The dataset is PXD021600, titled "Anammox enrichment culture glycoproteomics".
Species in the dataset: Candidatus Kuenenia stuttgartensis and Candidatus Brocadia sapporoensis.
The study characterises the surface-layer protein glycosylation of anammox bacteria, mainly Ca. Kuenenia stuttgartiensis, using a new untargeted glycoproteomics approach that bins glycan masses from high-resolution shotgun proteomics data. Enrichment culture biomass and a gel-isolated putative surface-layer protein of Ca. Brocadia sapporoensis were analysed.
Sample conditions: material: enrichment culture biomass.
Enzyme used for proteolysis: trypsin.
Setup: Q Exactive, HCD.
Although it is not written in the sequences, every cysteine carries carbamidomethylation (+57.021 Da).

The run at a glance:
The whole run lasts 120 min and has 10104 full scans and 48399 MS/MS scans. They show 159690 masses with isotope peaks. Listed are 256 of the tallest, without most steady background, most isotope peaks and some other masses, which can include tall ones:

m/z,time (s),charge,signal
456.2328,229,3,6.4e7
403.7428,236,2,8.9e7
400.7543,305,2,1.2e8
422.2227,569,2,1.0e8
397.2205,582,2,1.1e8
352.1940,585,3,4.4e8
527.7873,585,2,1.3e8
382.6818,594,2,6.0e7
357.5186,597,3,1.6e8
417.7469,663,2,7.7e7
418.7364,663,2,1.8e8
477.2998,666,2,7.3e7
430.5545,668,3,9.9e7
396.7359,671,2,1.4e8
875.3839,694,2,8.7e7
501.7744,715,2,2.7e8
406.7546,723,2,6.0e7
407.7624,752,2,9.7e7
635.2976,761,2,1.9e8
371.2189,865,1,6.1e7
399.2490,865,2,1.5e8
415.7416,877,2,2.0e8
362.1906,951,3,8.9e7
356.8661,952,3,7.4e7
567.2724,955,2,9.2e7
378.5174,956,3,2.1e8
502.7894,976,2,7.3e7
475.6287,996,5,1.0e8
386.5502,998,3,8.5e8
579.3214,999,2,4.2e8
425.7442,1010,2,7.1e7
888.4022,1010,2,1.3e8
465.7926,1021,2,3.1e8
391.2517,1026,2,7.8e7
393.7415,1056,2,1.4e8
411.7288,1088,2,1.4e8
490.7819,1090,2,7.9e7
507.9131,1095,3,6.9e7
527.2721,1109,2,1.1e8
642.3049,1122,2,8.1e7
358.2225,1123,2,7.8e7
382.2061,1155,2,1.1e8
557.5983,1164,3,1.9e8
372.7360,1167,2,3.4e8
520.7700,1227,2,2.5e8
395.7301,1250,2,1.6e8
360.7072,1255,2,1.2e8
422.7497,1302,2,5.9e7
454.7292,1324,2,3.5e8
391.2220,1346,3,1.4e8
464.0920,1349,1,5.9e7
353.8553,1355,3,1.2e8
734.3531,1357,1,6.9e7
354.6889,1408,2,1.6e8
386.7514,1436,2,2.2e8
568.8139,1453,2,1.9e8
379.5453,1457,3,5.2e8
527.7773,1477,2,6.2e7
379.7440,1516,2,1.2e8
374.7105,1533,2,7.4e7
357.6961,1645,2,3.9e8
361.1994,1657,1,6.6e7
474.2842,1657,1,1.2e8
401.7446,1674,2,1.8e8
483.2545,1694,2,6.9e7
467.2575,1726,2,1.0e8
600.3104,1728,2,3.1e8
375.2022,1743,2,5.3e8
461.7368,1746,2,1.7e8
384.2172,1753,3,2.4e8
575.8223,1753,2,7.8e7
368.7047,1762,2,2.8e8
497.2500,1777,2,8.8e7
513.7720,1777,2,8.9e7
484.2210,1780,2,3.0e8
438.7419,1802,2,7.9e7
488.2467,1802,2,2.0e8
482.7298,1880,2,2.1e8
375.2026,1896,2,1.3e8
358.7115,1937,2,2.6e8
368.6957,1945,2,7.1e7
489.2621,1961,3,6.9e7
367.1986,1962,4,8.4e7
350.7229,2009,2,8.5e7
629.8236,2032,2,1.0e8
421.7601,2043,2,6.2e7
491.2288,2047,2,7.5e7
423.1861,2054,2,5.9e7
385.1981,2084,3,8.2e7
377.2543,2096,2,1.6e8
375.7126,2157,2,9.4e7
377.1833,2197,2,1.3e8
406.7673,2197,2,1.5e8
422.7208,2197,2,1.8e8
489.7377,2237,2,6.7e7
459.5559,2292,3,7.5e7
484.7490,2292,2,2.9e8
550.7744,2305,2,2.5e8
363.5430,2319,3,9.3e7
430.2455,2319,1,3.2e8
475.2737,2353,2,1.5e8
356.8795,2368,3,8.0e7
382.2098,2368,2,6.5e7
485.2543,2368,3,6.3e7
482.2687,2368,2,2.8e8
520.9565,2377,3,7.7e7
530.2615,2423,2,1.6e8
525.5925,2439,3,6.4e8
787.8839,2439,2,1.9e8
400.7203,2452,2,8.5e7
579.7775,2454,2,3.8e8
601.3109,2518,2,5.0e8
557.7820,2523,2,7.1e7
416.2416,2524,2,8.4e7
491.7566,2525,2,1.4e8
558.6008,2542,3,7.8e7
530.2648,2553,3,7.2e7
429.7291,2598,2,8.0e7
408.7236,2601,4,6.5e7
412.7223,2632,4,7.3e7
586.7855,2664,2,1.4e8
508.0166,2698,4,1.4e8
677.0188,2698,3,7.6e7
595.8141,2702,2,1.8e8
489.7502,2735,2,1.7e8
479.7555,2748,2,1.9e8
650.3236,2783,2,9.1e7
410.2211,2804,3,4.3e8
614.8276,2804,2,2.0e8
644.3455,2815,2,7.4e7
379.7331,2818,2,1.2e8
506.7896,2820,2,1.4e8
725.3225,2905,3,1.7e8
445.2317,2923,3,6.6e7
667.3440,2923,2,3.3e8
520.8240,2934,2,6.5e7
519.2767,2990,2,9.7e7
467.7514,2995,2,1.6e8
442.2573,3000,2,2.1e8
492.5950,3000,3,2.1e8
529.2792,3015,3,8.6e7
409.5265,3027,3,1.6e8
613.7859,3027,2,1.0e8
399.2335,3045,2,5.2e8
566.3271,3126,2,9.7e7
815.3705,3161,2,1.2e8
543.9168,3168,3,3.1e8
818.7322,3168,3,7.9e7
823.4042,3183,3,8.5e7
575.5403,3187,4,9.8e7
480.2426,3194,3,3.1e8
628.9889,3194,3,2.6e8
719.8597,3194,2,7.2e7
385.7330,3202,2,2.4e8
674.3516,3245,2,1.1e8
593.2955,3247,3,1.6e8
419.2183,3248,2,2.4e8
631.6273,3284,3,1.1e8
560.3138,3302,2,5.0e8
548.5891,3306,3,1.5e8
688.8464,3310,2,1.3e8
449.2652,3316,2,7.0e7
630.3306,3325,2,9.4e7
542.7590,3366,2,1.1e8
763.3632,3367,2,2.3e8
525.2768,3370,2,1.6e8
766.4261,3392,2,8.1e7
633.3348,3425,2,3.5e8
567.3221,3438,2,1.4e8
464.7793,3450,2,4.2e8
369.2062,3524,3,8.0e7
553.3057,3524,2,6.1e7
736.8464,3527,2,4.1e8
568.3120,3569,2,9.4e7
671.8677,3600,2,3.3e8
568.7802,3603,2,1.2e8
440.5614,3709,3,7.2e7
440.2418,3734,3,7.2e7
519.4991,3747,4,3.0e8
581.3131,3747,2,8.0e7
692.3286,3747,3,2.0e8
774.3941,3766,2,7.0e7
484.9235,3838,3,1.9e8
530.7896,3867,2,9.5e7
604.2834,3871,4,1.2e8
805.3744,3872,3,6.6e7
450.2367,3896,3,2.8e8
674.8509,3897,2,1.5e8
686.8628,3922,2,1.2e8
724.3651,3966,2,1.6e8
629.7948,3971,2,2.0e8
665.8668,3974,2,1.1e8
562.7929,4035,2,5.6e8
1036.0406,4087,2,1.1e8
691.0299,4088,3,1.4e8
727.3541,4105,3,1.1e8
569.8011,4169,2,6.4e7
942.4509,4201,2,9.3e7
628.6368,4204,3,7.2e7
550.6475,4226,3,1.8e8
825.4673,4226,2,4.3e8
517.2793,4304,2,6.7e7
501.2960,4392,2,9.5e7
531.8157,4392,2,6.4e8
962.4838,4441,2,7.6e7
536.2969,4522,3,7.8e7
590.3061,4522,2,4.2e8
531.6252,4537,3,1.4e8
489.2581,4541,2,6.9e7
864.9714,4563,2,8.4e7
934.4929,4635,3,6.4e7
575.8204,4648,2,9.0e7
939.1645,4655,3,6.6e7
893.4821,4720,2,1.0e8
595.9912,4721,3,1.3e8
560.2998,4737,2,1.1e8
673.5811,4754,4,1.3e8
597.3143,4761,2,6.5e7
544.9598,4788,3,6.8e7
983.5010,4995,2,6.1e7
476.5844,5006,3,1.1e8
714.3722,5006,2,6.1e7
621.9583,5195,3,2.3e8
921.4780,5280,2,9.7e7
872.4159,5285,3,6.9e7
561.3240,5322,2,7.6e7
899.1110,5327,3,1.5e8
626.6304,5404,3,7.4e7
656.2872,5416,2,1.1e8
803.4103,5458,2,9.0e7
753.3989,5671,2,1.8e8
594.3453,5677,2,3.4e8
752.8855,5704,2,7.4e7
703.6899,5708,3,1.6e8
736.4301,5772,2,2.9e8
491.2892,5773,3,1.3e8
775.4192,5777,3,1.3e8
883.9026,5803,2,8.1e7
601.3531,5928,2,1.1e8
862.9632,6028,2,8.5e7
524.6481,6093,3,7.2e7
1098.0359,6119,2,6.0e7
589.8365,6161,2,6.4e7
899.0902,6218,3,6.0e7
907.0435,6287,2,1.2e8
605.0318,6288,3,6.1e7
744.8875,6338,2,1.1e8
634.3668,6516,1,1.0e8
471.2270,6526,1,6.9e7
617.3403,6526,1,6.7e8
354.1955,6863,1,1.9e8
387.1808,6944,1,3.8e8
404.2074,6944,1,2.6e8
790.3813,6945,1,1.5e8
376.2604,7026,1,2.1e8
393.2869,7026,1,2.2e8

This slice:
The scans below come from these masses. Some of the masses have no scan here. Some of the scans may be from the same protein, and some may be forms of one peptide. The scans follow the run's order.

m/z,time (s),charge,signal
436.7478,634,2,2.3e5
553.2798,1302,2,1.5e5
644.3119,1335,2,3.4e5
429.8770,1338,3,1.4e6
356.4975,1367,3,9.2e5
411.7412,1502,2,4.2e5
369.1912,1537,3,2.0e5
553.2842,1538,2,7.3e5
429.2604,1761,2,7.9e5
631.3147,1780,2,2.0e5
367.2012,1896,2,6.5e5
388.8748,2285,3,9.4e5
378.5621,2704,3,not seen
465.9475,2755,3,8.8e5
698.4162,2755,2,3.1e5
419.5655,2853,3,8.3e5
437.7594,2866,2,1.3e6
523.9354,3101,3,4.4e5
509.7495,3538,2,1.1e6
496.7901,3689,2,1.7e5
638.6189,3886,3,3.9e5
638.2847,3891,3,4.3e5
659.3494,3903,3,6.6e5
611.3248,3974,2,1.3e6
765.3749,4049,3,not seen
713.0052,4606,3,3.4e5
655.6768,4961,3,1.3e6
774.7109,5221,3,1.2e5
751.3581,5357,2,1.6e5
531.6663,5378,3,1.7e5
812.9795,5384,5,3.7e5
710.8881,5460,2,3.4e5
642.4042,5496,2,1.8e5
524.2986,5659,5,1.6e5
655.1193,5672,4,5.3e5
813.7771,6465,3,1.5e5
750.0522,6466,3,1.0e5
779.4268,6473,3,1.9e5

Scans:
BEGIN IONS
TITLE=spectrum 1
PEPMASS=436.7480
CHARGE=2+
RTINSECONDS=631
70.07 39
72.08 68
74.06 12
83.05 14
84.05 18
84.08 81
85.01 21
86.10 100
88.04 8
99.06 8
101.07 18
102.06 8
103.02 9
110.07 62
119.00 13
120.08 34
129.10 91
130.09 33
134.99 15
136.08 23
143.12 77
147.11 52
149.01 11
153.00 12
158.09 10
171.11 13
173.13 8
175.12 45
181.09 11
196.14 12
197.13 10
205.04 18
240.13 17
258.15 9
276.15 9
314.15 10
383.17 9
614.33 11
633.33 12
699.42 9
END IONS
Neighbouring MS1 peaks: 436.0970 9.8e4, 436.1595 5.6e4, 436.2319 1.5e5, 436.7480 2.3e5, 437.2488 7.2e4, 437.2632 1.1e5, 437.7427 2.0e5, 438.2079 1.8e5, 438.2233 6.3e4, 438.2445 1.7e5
Matches:
1. AVQNAIEK - 85%
Protein: Ion-translocating oxidoreductase complex subunit G (rnfG, Q1Q5X3, Kuenenia stuttgartiensis)
Peak identities:
ion	m/z
imm V	72.08
imm E-18	84.05
imm K-17	84.08
imm L/I	86.10
imm Q	101.07
imm E	102.06
y1-18	129.10
y1-17	130.09
a2	143.12
y1	147.11
b2	171.11
y2-18	258.15
y2	276.15
internal QNA	314.15

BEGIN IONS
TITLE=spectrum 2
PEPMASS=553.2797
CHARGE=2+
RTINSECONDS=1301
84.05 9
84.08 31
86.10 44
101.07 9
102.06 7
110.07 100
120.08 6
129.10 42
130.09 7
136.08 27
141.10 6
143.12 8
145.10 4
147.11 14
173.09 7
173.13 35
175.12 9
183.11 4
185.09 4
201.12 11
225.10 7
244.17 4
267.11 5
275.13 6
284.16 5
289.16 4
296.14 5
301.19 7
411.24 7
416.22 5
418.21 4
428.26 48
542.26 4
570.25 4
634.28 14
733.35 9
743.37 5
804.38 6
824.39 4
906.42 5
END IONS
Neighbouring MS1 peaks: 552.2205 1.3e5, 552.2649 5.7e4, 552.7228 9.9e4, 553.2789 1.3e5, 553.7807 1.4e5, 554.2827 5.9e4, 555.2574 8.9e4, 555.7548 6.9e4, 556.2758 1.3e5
Matches:
1. LSTAVTDENR - 99%
Protein: Tryptophan--tRNA ligase (trpS, Q1Q3U6, Kuenenia stuttgartiensis)
Peak identities:
ion	m/z
imm E-18	84.05
imm L/I	86.10
imm E	102.06
a2	173.13
y1	175.12
b2-18	183.11
b2	201.12
b3-18	284.16
y2	289.16
y3	418.21
y5	634.28
y6	733.35
y7	804.38

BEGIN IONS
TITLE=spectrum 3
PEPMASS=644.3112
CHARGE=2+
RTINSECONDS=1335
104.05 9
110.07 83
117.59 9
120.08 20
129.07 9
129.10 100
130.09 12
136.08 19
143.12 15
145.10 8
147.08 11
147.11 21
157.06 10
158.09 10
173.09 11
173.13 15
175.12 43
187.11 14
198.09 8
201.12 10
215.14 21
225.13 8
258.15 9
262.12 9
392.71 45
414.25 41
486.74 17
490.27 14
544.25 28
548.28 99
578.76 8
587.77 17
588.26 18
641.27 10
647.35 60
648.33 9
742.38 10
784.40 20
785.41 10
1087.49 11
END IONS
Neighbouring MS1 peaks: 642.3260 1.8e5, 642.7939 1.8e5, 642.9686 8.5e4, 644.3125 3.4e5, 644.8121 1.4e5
Matches:
1. ISN[+0.9840]GMHVGSSAAR - 98%
Protein: Calcineurin-like phosphoesterase domain-containing protein (KsCSTR_20730, Q1Q2V7, Kuenenia stuttgartiensis)
Peak identities:
ion	m/z
imm M	104.05
imm H	110.07
y1-17	158.09
a2	173.13
y1	175.12
b2	201.12
y8^2	392.71
y10^2	486.74
y11^2	544.25
y6	548.28
y12-18^2	578.76
y12^2	587.77
b6	641.27
y7	647.35
y8	784.40
y11	1087.49

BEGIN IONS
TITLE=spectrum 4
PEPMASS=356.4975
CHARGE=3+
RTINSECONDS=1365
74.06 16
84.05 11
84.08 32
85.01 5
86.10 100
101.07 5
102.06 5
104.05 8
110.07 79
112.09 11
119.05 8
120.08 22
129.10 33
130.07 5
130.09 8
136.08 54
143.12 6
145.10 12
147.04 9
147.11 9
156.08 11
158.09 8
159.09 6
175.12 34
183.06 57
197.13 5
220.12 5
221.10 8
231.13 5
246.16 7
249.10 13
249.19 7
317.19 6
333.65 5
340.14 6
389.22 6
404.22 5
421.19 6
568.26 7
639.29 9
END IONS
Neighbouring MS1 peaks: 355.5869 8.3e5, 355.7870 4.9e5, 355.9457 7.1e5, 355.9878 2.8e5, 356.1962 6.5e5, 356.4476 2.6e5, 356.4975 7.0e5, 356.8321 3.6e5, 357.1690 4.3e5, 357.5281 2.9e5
Matches:
1. YQHAFMDR - 80%
Protein: Isoleucine--tRNA ligase (ileS_1, A0A2C9CE81, Kuenenia stuttgartiensis), if the peptide is right
Peak identities:
ion	m/z
imm Q-17	84.05
imm Q	101.07
imm M	104.05
imm H	110.07
imm R-17	112.09
imm F	120.08
imm Y	136.08
y1-17	158.09
y1	175.12
y3	421.19
y4	568.26
y5	639.29

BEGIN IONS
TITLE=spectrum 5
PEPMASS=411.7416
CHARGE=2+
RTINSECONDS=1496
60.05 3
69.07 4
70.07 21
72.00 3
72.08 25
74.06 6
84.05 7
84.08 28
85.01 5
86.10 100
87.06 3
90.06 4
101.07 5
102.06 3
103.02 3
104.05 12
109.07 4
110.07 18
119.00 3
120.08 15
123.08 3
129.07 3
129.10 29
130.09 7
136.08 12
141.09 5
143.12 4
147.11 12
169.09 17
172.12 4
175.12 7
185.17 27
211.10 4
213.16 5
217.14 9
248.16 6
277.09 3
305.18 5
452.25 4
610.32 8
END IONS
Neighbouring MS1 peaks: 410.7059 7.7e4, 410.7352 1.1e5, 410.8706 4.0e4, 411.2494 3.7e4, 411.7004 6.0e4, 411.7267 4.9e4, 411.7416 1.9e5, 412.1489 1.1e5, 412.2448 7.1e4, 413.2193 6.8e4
Matches:
1. IVSAFGTK - 99%
Protein: cysteine synthase (Cys1, Q1Q5P5, Kuenenia stuttgartiensis)
Peak identities:
ion	m/z
imm S	60.05
imm V	72.08
imm T	74.06
imm K-17	84.08
imm L/I	86.10
imm F	120.08
y1-18	129.10
y1-17	130.09
y1	147.11
a2	185.17
b2	213.16
y2	248.16
y3	305.18
y4	452.25
y6	610.32

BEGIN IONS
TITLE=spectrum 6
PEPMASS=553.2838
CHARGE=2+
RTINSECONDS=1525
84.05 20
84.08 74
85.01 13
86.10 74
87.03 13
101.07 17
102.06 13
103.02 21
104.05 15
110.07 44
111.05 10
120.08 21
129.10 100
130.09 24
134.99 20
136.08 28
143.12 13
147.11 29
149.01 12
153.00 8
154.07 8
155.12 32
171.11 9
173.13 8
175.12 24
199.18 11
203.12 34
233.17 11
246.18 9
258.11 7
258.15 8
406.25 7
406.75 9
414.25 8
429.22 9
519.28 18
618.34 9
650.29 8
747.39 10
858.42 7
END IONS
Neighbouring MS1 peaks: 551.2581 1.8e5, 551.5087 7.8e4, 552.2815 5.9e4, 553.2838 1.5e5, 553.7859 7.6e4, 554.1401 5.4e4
Matches:
1. VMQEVGSEVK - 95%
Protein: Isoleucine--tRNA ligase (ileS_1, A0A2C9CE81, Kuenenia stuttgartiensis)
Peak identities:
ion	m/z
imm E-18	84.05
imm K-17	84.08
imm Q	101.07
imm E	102.06
imm M	104.05
y1-18	129.10
y1-17	130.09
y1	147.11
a2	203.12
y2	246.18
y8-18^2	429.22
y5	519.28
y6	618.34
y7	747.39
y8-17	858.42

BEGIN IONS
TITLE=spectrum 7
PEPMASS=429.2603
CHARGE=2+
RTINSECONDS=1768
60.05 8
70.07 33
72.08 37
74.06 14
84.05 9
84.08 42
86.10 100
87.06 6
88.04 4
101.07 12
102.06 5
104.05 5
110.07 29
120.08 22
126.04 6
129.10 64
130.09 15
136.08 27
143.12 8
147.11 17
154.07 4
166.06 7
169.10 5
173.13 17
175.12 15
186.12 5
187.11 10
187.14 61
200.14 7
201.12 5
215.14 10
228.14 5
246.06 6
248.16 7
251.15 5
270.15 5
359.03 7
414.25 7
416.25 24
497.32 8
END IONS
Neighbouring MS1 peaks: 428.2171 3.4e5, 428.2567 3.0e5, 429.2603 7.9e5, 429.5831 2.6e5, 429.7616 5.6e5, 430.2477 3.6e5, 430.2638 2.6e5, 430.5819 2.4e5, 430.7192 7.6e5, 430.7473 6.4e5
Matches:
1. TLNLPATK - 99%
Protein: Isoleucine--tRNA ligase (ileS_1, A0A2C9CE81, Kuenenia stuttgartiensis)
Peak identities:
ion	m/z
imm P	70.07
a1	74.06
imm K-17	84.08
imm L/I	86.10
imm N	87.06
y1-18	129.10
y1-17	130.09
y1	147.11
internal PA	169.10
a2	187.14
internal LN-28	200.14
b2	215.14
internal LN	228.14
y2	248.16
internal PAT	270.15
y4	416.25

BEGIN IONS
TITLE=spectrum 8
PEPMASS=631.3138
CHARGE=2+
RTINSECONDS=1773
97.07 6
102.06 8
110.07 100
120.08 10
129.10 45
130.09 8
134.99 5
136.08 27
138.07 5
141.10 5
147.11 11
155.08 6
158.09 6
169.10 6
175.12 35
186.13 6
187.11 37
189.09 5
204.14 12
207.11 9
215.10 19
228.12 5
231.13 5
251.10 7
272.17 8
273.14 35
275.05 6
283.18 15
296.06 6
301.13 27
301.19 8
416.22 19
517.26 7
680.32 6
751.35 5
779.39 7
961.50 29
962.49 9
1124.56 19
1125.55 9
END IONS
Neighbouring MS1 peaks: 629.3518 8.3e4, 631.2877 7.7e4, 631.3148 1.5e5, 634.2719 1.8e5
Matches:
1. HYSSIEQIER - 60%
Protein: Tryptophan--tRNA ligase (trpS, Q1Q3U6, Kuenenia stuttgartiensis), if the peptide is right
Peak identities:
ion	m/z
imm E	102.06
imm H	110.07
imm Y	136.08
y1-17	158.09
y1	175.12
internal YS	251.10
a2	273.14
b2	301.13
y8	961.50
y9	1124.56

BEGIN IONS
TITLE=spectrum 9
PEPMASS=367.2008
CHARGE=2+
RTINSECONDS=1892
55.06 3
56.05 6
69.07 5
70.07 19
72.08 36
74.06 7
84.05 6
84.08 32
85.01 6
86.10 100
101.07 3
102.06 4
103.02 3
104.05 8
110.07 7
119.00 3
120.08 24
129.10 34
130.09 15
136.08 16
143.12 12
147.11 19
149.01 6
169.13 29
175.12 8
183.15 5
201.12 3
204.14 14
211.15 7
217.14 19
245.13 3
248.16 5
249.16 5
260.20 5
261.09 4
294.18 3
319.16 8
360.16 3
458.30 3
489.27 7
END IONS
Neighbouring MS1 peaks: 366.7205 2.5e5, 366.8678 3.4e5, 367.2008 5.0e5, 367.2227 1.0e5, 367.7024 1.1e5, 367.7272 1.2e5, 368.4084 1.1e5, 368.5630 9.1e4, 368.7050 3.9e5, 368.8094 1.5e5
Matches:
1. IMGIDGK - 50%
2. IMGLDGK - 50%
Mass alone cannot separate the I and L versions.
Protein: Tryptophan--tRNA ligase (trpS, Q1Q3U6, Kuenenia stuttgartiensis)
Peak identities (first sequence):
ion	m/z
imm K-17	84.08
imm L/I	86.10
imm M	104.05
y1-18	129.10
y1-17	130.09
y1	147.11
y2	204.14
a2	217.14
b2	245.13
y3	319.16
y5	489.27

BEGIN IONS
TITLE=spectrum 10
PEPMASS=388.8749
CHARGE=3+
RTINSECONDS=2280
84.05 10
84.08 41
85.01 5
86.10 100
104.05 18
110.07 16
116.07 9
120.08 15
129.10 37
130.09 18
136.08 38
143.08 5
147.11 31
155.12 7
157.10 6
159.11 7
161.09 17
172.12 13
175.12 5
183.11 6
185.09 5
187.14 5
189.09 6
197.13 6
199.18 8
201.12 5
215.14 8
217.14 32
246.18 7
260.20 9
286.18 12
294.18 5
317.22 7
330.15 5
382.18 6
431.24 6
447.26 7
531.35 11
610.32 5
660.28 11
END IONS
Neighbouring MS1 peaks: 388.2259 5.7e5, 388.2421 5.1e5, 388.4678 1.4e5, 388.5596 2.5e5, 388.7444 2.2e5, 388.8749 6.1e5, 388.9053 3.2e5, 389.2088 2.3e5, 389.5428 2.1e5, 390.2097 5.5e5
Matches:
1. TSPSVYVHFK - 65%
Protein: Isoleucine--tRNA ligase (ileS_1, A0A2C9CE81, Kuenenia stuttgartiensis), if the peptide is right
Peak identities:
ion	m/z
imm K-17	84.08
imm H	110.07
imm F	120.08
y1-18	129.10
y1-17	130.09
imm Y	136.08
y1	147.11
a2	161.09
b2	189.09
y2	294.18
y3	431.24

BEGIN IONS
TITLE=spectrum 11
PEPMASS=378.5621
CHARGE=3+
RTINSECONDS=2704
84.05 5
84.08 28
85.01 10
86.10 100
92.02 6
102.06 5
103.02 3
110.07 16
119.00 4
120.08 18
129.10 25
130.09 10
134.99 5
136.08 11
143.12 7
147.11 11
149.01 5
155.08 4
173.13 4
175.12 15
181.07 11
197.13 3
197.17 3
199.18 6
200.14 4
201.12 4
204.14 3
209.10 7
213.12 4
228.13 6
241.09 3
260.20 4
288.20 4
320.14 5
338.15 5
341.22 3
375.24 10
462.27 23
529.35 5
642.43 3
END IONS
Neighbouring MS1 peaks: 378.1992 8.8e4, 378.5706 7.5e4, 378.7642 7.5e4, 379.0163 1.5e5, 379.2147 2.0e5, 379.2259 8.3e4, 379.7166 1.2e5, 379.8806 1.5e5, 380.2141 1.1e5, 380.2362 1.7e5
Matches:
1. HAEPVINLLK - 90%
Protein: Calcineurin-like phosphoesterase domain-containing protein (KsCSTR_20730, Q1Q2V7, Kuenenia stuttgartiensis)
Peak identities:
ion	m/z
imm E-18	84.05
imm K-17	84.08
imm L/I	86.10
imm E	102.06
imm H	110.07
y1-18	129.10
y1-17	130.09
y1	147.11
b2	209.10
y2	260.20
b3-18	320.14
b3	338.15
internal INL	341.22

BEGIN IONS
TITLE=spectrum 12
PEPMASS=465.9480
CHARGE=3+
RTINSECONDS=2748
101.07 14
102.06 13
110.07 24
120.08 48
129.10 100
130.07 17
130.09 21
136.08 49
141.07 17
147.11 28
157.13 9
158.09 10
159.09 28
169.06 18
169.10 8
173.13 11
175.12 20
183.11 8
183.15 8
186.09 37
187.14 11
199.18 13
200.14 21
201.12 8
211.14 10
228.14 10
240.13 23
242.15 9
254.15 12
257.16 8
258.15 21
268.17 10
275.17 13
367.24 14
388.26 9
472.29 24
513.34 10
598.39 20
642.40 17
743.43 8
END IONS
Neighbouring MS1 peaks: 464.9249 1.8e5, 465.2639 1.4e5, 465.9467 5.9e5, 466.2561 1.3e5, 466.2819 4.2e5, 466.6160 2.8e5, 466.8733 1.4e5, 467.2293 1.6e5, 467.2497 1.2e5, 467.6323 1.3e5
Matches:
1. ANLLEKEPLIQK - 90%
Protein: Isoleucine--tRNA ligase (ileS_1, A0A2C9CE81, Kuenenia stuttgartiensis)
Peak identities:
ion	m/z
imm Q	101.07
imm E	102.06
y1-18	129.10
y1-17	130.09
y1	147.11
a2	158.09
b2-17	169.06
b2	186.09
y2-18	257.16
y2-17	258.15
y2	275.17
y3	388.26
y5	598.39

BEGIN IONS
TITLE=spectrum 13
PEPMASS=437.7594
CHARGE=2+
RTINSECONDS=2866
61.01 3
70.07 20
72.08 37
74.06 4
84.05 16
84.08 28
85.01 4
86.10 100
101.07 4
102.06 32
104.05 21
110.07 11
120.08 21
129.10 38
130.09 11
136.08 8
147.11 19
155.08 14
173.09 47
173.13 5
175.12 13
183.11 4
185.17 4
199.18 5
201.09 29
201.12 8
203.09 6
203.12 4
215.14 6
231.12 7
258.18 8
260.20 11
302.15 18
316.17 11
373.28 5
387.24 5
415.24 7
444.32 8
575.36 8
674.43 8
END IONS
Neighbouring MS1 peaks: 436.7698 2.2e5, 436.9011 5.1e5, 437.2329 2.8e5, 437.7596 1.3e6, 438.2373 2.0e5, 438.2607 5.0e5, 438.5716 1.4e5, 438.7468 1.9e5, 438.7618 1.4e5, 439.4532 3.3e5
Matches:
1. AEVMALIK - 99%
Protein: GTP cyclohydrolase 1 (gch, Q1PYF3, Kuenenia stuttgartiensis)
Peak identities:
ion	m/z
imm V	72.08
imm E-18	84.05
imm K-17	84.08
imm L/I	86.10
imm E	102.06
imm M	104.05
y1-18	129.10
y1-17	130.09
y1	147.11
a2	173.09
b2	201.09
internal MA	203.09
internal VM-28	203.12
internal VM	231.12
y2	260.20
internal VMA	302.15
internal MAL	316.17
y3	373.28
internal VMAL	415.24
y4	444.32
y5	575.36
y6	674.43

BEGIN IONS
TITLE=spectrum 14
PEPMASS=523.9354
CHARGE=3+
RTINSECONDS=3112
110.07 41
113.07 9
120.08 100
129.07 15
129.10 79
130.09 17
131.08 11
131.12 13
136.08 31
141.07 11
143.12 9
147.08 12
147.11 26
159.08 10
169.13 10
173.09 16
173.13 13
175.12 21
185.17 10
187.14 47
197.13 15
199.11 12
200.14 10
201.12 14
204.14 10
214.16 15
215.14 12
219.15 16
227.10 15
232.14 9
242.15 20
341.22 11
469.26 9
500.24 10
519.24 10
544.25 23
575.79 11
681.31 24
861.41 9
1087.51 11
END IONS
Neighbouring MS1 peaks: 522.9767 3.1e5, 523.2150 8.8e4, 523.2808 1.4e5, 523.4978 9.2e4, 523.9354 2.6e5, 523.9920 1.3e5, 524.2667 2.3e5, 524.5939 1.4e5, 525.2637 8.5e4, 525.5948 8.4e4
Matches:
1. IQQLPEFNMHQGK - 99%
Protein: Ion-translocating oxidoreductase complex subunit G (rnfG, Q1Q5X3, Kuenenia stuttgartiensis)
Peak identities:
ion	m/z
imm H	110.07
imm F	120.08
y1-18	129.10
y1-17	130.09
y1	147.11
y2	204.14
a2	214.16
b2	242.15
y4	469.26
y9^2	544.25
y7	861.41
y9	1087.51

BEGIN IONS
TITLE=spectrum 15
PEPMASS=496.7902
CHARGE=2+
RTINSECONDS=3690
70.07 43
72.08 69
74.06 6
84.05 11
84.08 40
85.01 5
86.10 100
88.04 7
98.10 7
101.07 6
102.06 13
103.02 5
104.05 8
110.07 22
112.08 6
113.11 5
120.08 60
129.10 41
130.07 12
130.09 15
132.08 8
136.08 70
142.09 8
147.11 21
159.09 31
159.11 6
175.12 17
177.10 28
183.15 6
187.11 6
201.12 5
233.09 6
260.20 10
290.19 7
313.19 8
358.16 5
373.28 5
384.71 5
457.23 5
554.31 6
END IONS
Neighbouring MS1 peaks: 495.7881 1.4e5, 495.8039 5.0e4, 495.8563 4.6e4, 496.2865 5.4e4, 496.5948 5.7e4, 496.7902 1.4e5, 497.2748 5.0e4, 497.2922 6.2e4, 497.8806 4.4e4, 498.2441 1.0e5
Matches:
1. YDEIVLLK - 60%
2. YDEIVLIK - 30%
Mass alone cannot separate the I and L versions.
Protein: GTP cyclohydrolase 1 (gch, Q1PYF3, Kuenenia stuttgartiensis)
Peak identities (first sequence):
ion	m/z
imm V	72.08
imm E-18	84.05
imm K-17	84.08
imm L/I	86.10
imm D	88.04
imm E	102.06
y1-18	129.10
y1-17	130.09
imm Y	136.08
y1	147.11
y2	260.20
internal DEI	358.16
y3	373.28
internal DEIV	457.23

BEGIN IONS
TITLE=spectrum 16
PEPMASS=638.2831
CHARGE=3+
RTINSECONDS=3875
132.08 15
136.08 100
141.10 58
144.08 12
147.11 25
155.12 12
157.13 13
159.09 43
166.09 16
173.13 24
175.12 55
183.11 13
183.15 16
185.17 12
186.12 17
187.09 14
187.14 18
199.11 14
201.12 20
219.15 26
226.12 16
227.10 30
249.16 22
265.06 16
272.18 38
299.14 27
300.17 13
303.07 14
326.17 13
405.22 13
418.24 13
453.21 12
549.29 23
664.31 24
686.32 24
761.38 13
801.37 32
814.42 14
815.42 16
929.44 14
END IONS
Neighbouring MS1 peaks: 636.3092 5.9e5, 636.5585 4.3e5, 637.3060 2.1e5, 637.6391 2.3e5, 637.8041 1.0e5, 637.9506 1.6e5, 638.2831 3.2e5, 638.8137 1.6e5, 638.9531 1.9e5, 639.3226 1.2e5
Matches:
1. LWTSSMDYQHDMGVSR - 90%
Protein: Isoleucine--tRNA ligase (ileS_1, A0A2C9CE81, Kuenenia stuttgartiensis)
Peak identities:
ion	m/z
imm Y	136.08
imm W	159.09
y1	175.12
a2	272.18
b2	300.17
y4	418.24
y5	549.29
y6	664.31
y7	801.37
y8	929.44

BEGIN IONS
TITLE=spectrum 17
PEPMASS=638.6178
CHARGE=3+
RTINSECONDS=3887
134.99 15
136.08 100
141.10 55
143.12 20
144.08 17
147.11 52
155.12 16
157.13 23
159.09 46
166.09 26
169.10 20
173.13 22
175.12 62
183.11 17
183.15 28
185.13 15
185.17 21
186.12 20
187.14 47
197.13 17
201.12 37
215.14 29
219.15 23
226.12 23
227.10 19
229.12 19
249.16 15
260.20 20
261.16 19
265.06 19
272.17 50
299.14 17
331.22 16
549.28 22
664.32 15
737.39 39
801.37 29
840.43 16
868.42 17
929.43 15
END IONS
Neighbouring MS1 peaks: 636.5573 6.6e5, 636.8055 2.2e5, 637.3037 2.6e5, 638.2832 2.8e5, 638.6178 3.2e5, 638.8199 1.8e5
Matches:
1. LWTSSMDYQHDMGVSR with an M+1 precursor - 80%
Protein: Isoleucine--tRNA ligase (ileS_1, A0A2C9CE81, Kuenenia stuttgartiensis), if the peptide is right
Peak identities:
ion	m/z
imm Y	136.08
imm W	159.09
y1	175.12
a2	272.17
y5	549.28
y6	664.32
y7	801.37
y8	929.43

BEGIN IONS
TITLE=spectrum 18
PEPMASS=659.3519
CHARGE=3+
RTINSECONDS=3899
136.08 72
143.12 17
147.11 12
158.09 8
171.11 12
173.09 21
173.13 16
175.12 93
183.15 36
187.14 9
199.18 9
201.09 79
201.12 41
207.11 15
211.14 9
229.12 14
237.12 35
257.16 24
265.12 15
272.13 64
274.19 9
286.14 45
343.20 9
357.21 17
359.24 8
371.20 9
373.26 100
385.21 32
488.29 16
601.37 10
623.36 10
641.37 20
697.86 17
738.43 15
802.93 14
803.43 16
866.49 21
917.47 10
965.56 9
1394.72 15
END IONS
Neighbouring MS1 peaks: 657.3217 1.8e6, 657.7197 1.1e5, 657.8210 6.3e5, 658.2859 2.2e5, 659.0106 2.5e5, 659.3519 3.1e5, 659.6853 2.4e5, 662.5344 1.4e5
Matches:
1. AEAVPIGEDQVQHIELAR with an M+1 precursor - 99%
Protein: Tryptophan--tRNA ligase (trpS, Q1Q3U6, Kuenenia stuttgartiensis)
Peak identities:
ion	m/z
y1-17	158.09
a2	173.09
y1	175.12
b2	201.09
b3	272.13
a4	343.20
y3	359.24
b4	371.20
y4	488.29
y5	601.37
y12^2	697.86
y6	738.43
y14^2	802.93
y14^2 iso1	803.43
y7	866.49
y8	965.56
y12	1394.72

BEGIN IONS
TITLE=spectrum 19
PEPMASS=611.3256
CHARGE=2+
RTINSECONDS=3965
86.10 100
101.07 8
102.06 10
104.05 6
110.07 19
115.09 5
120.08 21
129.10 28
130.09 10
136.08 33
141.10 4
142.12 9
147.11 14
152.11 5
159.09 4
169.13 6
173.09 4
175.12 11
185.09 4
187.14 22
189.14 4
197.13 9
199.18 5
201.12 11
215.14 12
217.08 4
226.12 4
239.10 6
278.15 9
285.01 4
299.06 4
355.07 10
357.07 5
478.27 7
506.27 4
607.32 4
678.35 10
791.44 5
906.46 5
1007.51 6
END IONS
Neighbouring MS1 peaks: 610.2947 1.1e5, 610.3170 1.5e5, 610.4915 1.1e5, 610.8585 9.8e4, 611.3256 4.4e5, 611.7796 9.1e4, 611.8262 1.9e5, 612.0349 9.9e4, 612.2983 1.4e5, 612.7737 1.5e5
Matches:
1. LTTDIAESIMK - 99%
Protein: GTP cyclohydrolase 1 (gch, Q1PYF3, Kuenenia stuttgartiensis)
Peak identities:
ion	m/z
imm L/I	86.10
imm E	102.06
imm M	104.05
y1-18	129.10
y1-17	130.09
y1	147.11
a2	187.14
b2-18	197.13
internal SI	201.12
b2	215.14
internal TD	217.08
y2	278.15
y4	478.27
y5	607.32
y6	678.35
y7	791.44
y8	906.46
y9	1007.51

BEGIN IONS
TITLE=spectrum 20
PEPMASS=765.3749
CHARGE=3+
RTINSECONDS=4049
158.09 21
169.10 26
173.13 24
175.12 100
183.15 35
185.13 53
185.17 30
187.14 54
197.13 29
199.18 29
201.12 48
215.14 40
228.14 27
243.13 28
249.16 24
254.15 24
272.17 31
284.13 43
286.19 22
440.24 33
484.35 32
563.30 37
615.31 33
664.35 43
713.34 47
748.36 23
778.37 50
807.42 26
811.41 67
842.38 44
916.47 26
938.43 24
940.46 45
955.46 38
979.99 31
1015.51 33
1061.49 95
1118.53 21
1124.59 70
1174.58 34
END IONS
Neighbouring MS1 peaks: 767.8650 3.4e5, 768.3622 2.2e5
Matches:
1. RSELEYPADLYLEGTDQHR with an M+2 precursor - 99%
Protein: Isoleucine--tRNA ligase (ileS_1, A0A2C9CE81, Kuenenia stuttgartiensis)
Peak identities:
ion	m/z
y1-17	158.09
y1	175.12
internal PAD	284.13
y3	440.24
b5	615.31
y6	713.34
b6	778.37
y7	842.38
y8-17	938.43
y8	955.46
b9	1061.49
y9	1118.53
b10	1174.58

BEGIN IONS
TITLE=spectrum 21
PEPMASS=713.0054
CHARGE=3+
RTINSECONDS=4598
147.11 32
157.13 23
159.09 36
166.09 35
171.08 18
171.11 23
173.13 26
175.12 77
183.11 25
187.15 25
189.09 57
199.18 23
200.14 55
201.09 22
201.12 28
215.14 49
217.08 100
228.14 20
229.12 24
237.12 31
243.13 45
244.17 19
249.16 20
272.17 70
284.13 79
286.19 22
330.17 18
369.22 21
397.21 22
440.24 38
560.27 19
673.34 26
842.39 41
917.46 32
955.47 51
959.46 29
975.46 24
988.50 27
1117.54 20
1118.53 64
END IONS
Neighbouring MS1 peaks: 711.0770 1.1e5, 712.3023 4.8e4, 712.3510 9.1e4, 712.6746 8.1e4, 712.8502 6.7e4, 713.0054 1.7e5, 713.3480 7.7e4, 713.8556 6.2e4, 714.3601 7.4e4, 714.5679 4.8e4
Matches:
1. SELEYPADLYLEGTDQHR with an M+1 precursor - 90%
Protein: Isoleucine--tRNA ligase (ileS_1, A0A2C9CE81, Kuenenia stuttgartiensis)
Peak identities:
ion	m/z
y1	175.12
a2	189.09
b2	217.08
internal PAD	284.13
b3	330.17
internal PADL	397.21
y3	440.24
internal PADLY	560.27
y8	955.47
y9	1118.53

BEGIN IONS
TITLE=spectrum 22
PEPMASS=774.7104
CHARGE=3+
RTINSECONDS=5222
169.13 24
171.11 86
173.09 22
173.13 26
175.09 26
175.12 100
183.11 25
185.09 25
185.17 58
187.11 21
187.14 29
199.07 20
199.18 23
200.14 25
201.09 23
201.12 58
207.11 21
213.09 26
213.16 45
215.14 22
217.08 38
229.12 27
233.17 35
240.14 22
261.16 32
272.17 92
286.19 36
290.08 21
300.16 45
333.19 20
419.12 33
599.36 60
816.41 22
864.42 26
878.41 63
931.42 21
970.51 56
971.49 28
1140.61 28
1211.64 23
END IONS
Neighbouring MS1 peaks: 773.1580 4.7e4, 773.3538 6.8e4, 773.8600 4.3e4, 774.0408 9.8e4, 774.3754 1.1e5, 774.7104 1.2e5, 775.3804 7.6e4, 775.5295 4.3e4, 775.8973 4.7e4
Matches:
1. VAEMCEEIFAGIGQDSHSVIK with an M+2 precursor - 90%
Protein: GTP cyclohydrolase 1 (gch, Q1PYF3, Kuenenia stuttgartiensis)
Peak identities:
ion	m/z
b2	171.11
y4-17^2	215.14
b3	300.16
y9	970.51
y11	1140.61
y12	1211.64

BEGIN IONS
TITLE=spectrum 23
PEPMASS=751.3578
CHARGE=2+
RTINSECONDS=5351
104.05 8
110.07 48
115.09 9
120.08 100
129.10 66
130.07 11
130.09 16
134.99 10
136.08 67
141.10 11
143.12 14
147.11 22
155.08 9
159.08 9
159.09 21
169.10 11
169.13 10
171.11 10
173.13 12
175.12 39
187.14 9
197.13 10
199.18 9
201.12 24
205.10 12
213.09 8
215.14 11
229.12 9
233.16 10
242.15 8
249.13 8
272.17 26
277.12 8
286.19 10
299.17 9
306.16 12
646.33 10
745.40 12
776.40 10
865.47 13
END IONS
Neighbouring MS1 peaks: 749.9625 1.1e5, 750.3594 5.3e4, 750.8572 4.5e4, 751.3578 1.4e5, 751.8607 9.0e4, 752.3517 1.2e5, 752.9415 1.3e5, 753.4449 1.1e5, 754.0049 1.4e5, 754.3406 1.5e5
Matches:
1. FGSTDEIGIFEMR - 90%
Protein: DNA repair protein RadA (radA, A0A6G7GNH1, Kuenenia stuttgartiensis)
Peak identities:
ion	m/z
imm M	104.05
imm F	120.08
y1	175.12
b2	205.10
y2	306.16
y7	865.47

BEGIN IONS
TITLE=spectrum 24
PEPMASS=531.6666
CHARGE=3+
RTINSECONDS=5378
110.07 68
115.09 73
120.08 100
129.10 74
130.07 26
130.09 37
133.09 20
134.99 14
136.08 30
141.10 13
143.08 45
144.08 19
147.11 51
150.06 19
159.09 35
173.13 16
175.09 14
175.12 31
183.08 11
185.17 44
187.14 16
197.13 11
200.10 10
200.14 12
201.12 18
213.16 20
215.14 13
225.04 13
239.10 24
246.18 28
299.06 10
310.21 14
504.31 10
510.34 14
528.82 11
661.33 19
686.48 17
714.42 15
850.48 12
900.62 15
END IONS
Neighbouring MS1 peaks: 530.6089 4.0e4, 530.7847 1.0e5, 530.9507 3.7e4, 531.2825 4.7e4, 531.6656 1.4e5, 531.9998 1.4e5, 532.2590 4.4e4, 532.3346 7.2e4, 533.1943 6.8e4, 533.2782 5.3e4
Matches:
1. AAQTALHTILLTLVK - 90%
Protein: Isoleucine--tRNA ligase (ileS_1, A0A2C9CE81, Kuenenia stuttgartiensis)
Peak identities:
ion	m/z
imm H	110.07
a2	115.09
y1-18	129.10
y1-17	130.09
b2	143.08
y1	147.11
y2	246.18
y9-18^2	510.34
y6	686.48
y8	900.62

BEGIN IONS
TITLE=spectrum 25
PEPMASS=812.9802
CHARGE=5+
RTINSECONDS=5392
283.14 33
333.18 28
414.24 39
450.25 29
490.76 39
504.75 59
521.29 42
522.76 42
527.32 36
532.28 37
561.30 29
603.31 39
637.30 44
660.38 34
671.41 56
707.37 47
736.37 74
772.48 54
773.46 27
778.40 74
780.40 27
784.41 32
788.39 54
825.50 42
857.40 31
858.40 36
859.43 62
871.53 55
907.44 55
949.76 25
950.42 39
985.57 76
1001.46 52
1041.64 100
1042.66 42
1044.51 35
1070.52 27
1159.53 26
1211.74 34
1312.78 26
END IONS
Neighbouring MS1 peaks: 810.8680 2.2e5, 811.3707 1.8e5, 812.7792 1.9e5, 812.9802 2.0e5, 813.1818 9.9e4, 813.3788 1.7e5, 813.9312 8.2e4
Matches: no confident match

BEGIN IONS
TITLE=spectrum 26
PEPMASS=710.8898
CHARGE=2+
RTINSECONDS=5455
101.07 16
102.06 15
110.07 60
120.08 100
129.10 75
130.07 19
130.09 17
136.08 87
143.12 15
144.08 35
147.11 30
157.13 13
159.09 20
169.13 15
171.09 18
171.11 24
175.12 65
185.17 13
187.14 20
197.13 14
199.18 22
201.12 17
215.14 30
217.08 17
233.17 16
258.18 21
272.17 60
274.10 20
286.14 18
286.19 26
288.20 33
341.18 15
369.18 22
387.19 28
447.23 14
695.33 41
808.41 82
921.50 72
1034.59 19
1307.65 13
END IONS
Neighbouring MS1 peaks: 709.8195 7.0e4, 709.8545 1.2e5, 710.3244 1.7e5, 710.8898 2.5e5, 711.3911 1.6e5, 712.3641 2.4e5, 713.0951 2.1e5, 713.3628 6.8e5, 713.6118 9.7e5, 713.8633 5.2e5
Matches:
1. IGDTLILNAGMFR - 99%
Protein: Calcineurin-like phosphoesterase domain-containing protein (KsCSTR_20730, Q1Q2V7, Kuenenia stuttgartiensis)
Peak identities:
ion	m/z
imm F	120.08
a2	143.12
b2	171.11
y1	175.12
internal GDT	274.10
b3	286.14
b4-18	369.18
b4	387.19
y6	695.33
y7	808.41
y8	921.50
y9	1034.59

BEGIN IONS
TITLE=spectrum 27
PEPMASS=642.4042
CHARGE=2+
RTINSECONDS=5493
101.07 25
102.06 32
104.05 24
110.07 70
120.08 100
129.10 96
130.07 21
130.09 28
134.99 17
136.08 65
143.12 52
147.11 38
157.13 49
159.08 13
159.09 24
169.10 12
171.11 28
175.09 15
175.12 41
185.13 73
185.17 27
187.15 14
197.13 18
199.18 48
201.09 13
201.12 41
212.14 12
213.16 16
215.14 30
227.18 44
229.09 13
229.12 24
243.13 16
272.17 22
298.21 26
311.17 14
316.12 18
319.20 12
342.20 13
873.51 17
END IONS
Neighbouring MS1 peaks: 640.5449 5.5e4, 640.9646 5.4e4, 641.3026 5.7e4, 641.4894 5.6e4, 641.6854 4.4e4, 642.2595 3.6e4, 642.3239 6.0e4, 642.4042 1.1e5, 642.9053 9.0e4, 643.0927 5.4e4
Matches:
1. ALLLEIQALATK - 90%
Protein: DNA repair protein RadA (radA, A0A6G7GNH1, Kuenenia stuttgartiensis)
Peak identities:
ion	m/z
imm Q	101.07
imm E	102.06
y1-18	129.10
y1-17	130.09
y1	147.11
a2	157.13
b2	185.13
b3	298.21
y3	319.20
y8	873.51

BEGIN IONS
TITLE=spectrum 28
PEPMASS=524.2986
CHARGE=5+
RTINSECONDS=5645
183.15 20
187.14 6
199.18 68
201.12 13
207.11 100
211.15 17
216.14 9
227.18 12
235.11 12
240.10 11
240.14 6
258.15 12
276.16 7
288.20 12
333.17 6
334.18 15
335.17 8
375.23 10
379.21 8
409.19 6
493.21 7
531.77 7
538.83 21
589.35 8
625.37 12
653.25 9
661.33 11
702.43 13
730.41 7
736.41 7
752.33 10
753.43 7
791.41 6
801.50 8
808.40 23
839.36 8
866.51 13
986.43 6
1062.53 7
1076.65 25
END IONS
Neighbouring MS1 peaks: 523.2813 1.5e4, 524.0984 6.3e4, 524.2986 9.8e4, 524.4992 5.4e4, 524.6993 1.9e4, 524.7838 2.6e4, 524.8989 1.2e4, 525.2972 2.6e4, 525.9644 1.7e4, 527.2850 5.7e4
Matches:
1. IISFGDVHEDVSKLPLIQHIVEK with an M+1 precursor - 90%
Protein: Calcineurin-like phosphoesterase domain-containing protein (KsCSTR_20730, Q1Q2V7, Kuenenia stuttgartiensis)
Peak identities:
ion	m/z
a2	199.18
b2	227.18
y2-18	258.15
y2	276.16
y3	375.23
internal IQH	379.21
internal GDVH	409.19
y9^2	538.83
y5	625.37
y6	753.43
y7	866.51
y9	1076.65

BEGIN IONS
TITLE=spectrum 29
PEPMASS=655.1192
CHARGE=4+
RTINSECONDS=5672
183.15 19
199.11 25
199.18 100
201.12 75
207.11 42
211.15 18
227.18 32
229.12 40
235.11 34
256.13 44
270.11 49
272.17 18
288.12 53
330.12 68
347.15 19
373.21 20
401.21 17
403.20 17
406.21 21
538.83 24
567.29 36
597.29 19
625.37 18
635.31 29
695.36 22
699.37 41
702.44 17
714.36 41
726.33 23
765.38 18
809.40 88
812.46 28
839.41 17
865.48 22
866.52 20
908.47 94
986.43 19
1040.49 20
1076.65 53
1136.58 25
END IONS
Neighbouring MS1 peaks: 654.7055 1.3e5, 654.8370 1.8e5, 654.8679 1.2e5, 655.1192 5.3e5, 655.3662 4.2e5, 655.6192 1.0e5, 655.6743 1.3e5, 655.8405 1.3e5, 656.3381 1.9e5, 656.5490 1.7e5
Matches:
1. IISFGDVHEDVSKLPLIQHIVEK with an M+1 precursor - 60%
Protein: Calcineurin-like phosphoesterase domain-containing protein (KsCSTR_20730, Q1Q2V7, Kuenenia stuttgartiensis), if the peptide is right
Peak identities:
ion	m/z
a2	199.18
b2	227.18
y9^2	538.83
y5	625.37
internal PLIQHI	702.44
b13^2	714.36
y7	866.52
y9	1076.65

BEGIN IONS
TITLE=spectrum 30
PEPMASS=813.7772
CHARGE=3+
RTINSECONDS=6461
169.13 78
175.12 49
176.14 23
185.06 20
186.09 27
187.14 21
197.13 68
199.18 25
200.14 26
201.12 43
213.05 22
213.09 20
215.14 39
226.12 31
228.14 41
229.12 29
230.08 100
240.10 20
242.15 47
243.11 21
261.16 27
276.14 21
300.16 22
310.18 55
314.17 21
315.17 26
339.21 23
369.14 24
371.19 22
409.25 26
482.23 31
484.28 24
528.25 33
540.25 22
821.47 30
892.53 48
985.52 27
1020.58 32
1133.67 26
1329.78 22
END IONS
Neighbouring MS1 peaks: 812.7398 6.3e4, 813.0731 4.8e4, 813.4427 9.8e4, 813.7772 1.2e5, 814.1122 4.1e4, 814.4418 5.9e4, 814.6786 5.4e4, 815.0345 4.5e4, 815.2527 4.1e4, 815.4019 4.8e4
Matches:
1. DNINAGLFTYPVLQAADILVYK with an M+1 precursor - 90%
Protein: Tryptophan--tRNA ligase (trpS, Q1Q3U6, Kuenenia stuttgartiensis)
Peak identities:
ion	m/z
b2-17	213.05
b2	230.08
internal AGL	242.15
internal NAG	243.11
internal ADI	300.16
y2	310.18
a3	315.17
internal AADI	371.19
y3	409.25
b5	528.25
y7	821.47
y8	892.53
y9	1020.58
y10	1133.67
y12	1329.78

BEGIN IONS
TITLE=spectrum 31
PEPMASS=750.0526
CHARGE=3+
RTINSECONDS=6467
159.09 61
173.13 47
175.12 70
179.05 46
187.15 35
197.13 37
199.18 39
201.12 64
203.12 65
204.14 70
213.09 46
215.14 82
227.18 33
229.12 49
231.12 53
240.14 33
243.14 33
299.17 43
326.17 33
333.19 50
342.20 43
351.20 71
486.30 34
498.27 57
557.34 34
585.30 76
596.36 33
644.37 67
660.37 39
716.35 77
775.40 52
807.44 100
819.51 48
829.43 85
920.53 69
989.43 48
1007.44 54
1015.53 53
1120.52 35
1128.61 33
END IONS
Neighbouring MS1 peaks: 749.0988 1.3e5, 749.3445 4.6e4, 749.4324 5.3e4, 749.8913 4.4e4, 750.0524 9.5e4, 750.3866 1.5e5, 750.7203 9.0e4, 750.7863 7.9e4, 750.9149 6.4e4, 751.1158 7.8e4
Matches:
1. MVEKESSDTLLSVLMSFFGK - 99%
Protein: Ion-translocating oxidoreductase complex subunit G (rnfG, Q1Q5X3, Kuenenia stuttgartiensis)
Peak identities:
ion	m/z
a2	203.12
y2	204.14
b2	231.12
y3	351.20
y4	498.27
y5	585.30
y6	716.35
y7	829.43
b9-18	989.43
b9	1007.44
y9	1015.53
b10	1120.52
y10	1128.61

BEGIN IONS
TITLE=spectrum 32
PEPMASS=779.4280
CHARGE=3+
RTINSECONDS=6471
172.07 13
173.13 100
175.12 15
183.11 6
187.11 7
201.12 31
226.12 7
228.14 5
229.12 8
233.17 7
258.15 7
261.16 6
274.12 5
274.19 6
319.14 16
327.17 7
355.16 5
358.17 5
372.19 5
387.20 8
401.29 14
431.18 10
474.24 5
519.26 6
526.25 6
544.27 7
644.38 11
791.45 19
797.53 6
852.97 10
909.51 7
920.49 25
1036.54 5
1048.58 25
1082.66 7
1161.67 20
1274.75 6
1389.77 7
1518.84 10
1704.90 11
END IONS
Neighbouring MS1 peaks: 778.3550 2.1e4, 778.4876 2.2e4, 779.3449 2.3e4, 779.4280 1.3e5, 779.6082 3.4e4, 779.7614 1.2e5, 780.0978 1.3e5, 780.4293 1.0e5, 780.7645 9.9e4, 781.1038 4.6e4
Matches:
1. SIGNFISVEDILKEFGADILR - 99%
Protein: Isoleucine--tRNA ligase (ileS_1, A0A2C9CE81, Kuenenia stuttgartiensis)
Peak identities:
ion	m/z
internal GN	172.07
a2	173.13
y1	175.12
b2-18	183.11
internal SV	187.11
b2	201.12
internal VE	229.12
internal FI-28	233.17
b3	258.15
internal FI	261.16
internal GNF	319.14
b4-17	355.16
b4	372.19
y3	401.29
internal SVED	431.18
b5	519.26
y6	644.38
y7	791.45
y15^2	852.97
y16^2	909.51
y8	920.49
y9	1048.58
y10	1161.67
y11	1274.75
y12	1389.77
y13	1518.84
y15	1704.90

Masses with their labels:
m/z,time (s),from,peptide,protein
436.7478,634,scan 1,AVQNAIEK,rnfG
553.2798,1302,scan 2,LSTAVTDENR,trpS
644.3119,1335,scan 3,ISN[+0.9840]GMHVGSSAAR,Calcineurin-like phosphoesterase domain-containing protein (Q1Q2V7)
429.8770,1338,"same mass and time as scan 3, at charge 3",ISN[+0.9840]GMHVGSSAAR,Calcineurin-like phosphoesterase domain-containing protein (Q1Q2V7)
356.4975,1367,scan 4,YQHAFMDR (uncertain),"Isoleucine--tRNA ligase (A0A2C9CE81), if the peptide is right"
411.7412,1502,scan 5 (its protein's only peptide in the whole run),IVSAFGTK,Cys1 (rests on one peptide)
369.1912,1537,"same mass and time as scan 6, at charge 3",VMQEVGSEVK,Isoleucine--tRNA ligase (A0A2C9CE81)
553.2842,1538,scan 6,VMQEVGSEVK,Isoleucine--tRNA ligase (A0A2C9CE81)
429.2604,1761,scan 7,TLNLPATK,Isoleucine--tRNA ligase (A0A2C9CE81)
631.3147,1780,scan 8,HYSSIEQIER (uncertain),"trpS, if the peptide is right"
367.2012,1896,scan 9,IMGIDGK (I or L uncertain),trpS
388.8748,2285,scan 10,TSPSVYVHFK (uncertain),"Isoleucine--tRNA ligase (A0A2C9CE81), if the peptide is right"
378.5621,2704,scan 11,HAEPVINLLK,Calcineurin-like phosphoesterase domain-containing protein (Q1Q2V7)
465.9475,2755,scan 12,ANLLEKEPLIQK,Isoleucine--tRNA ligase (A0A2C9CE81)
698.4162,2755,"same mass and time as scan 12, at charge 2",ANLLEKEPLIQK,Isoleucine--tRNA ligase (A0A2C9CE81)
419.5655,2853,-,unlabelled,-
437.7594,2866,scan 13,AEVMALIK,gch
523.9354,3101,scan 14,IQQLPEFNMHQGK,rnfG
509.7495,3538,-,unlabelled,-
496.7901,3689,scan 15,YDEIVLLK (I or L uncertain),gch
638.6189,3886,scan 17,LWTSSMDYQHDMGVSR with an M+1 precursor (uncertain),"Isoleucine--tRNA ligase (A0A2C9CE81), if the peptide is right"
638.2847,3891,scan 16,LWTSSMDYQHDMGVSR,Isoleucine--tRNA ligase (A0A2C9CE81)
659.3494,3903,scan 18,AEAVPIGEDQVQHIELAR with an M+1 precursor,trpS
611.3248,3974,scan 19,LTTDIAESIMK,gch
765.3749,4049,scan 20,RSELEYPADLYLEGTDQHR with an M+2 precursor,Isoleucine--tRNA ligase (A0A2C9CE81)
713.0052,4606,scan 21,SELEYPADLYLEGTDQHR with an M+1 precursor,Isoleucine--tRNA ligase (A0A2C9CE81)
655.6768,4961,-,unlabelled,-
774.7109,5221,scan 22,VAEMCEEIFAGIGQDSHSVIK with an M+2 precursor,gch
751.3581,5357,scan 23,FGSTDEIGIFEMR,radA
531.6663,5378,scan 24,AAQTALHTILLTLVK,Isoleucine--tRNA ligase (A0A2C9CE81)
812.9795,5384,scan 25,unlabelled,-
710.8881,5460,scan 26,IGDTLILNAGMFR,Calcineurin-like phosphoesterase domain-containing protein (Q1Q2V7)
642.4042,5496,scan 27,ALLLEIQALATK,radA
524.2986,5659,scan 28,IISFGDVHEDVSKLPLIQHIVEK with an M+1 precursor,Calcineurin-like phosphoesterase domain-containing protein (Q1Q2V7)
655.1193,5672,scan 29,IISFGDVHEDVSKLPLIQHIVEK with an M+1 precursor (uncertain),"Calcineurin-like phosphoesterase domain-containing protein (Q1Q2V7), if the peptide is right"
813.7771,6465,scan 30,DNINAGLFTYPVLQAADILVYK with an M+1 precursor,trpS
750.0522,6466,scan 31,MVEKESSDTLLSVLMSFFGK,rnfG
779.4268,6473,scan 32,SIGNFISVEDILKEFGADILR,Isoleucine--tRNA ligase (A0A2C9CE81)

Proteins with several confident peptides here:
- Scans 1, 14 and 31: 3 peptides of Ion-translocating oxidoreductase complex subunit G (rnfG, Q1Q5X3, Kuenenia stuttgartiensis). These scans cover residues 127-146, 155-167 and 223-230 of its 243 residues.
- Scans 2, 9, 18 and 30: 4 peptides of Tryptophan--tRNA ligase (trpS, Q1Q3U6, Kuenenia stuttgartiensis). These scans cover residues 125-164, 191-197 and 221-230 of its 332 residues. Scan 8 may belong here too.
- Scans 3, 11, 26 and 28: 4 peptides of Calcineurin-like phosphoesterase domain-containing protein (KsCSTR_20730, Q1Q2V7, Kuenenia stuttgartiensis). These scans cover residues 3-25, 43-52, 148-160 and 185-197 of its 219 residues. Scan 29 may belong here too.
- Scans 6, 7, 12, 16, 20, 21, 24 and 32: 8 peptides of Isoleucine--tRNA ligase (ileS_1, A0A2C9CE81, Kuenenia stuttgartiensis). These scans cover residues 6-13, 18-29, 105-114, 555-573, 612-648 and 753-767 of its 938 residues. Scans 4, 10 and 17 may belong here too.
- Scans 13, 15, 19 and 22: 4 peptides of GTP cyclohydrolase 1 (gch, Q1PYF3, Kuenenia stuttgartiensis). These scans cover residues 34-54, 61-68, 121-131 and 178-185 of its 187 residues.
- Scans 23 and 27: 2 peptides of DNA repair protein RadA (radA, A0A6G7GNH1, Kuenenia stuttgartiensis). These scans cover residues 255-267 and 303-314 of its 453 residues.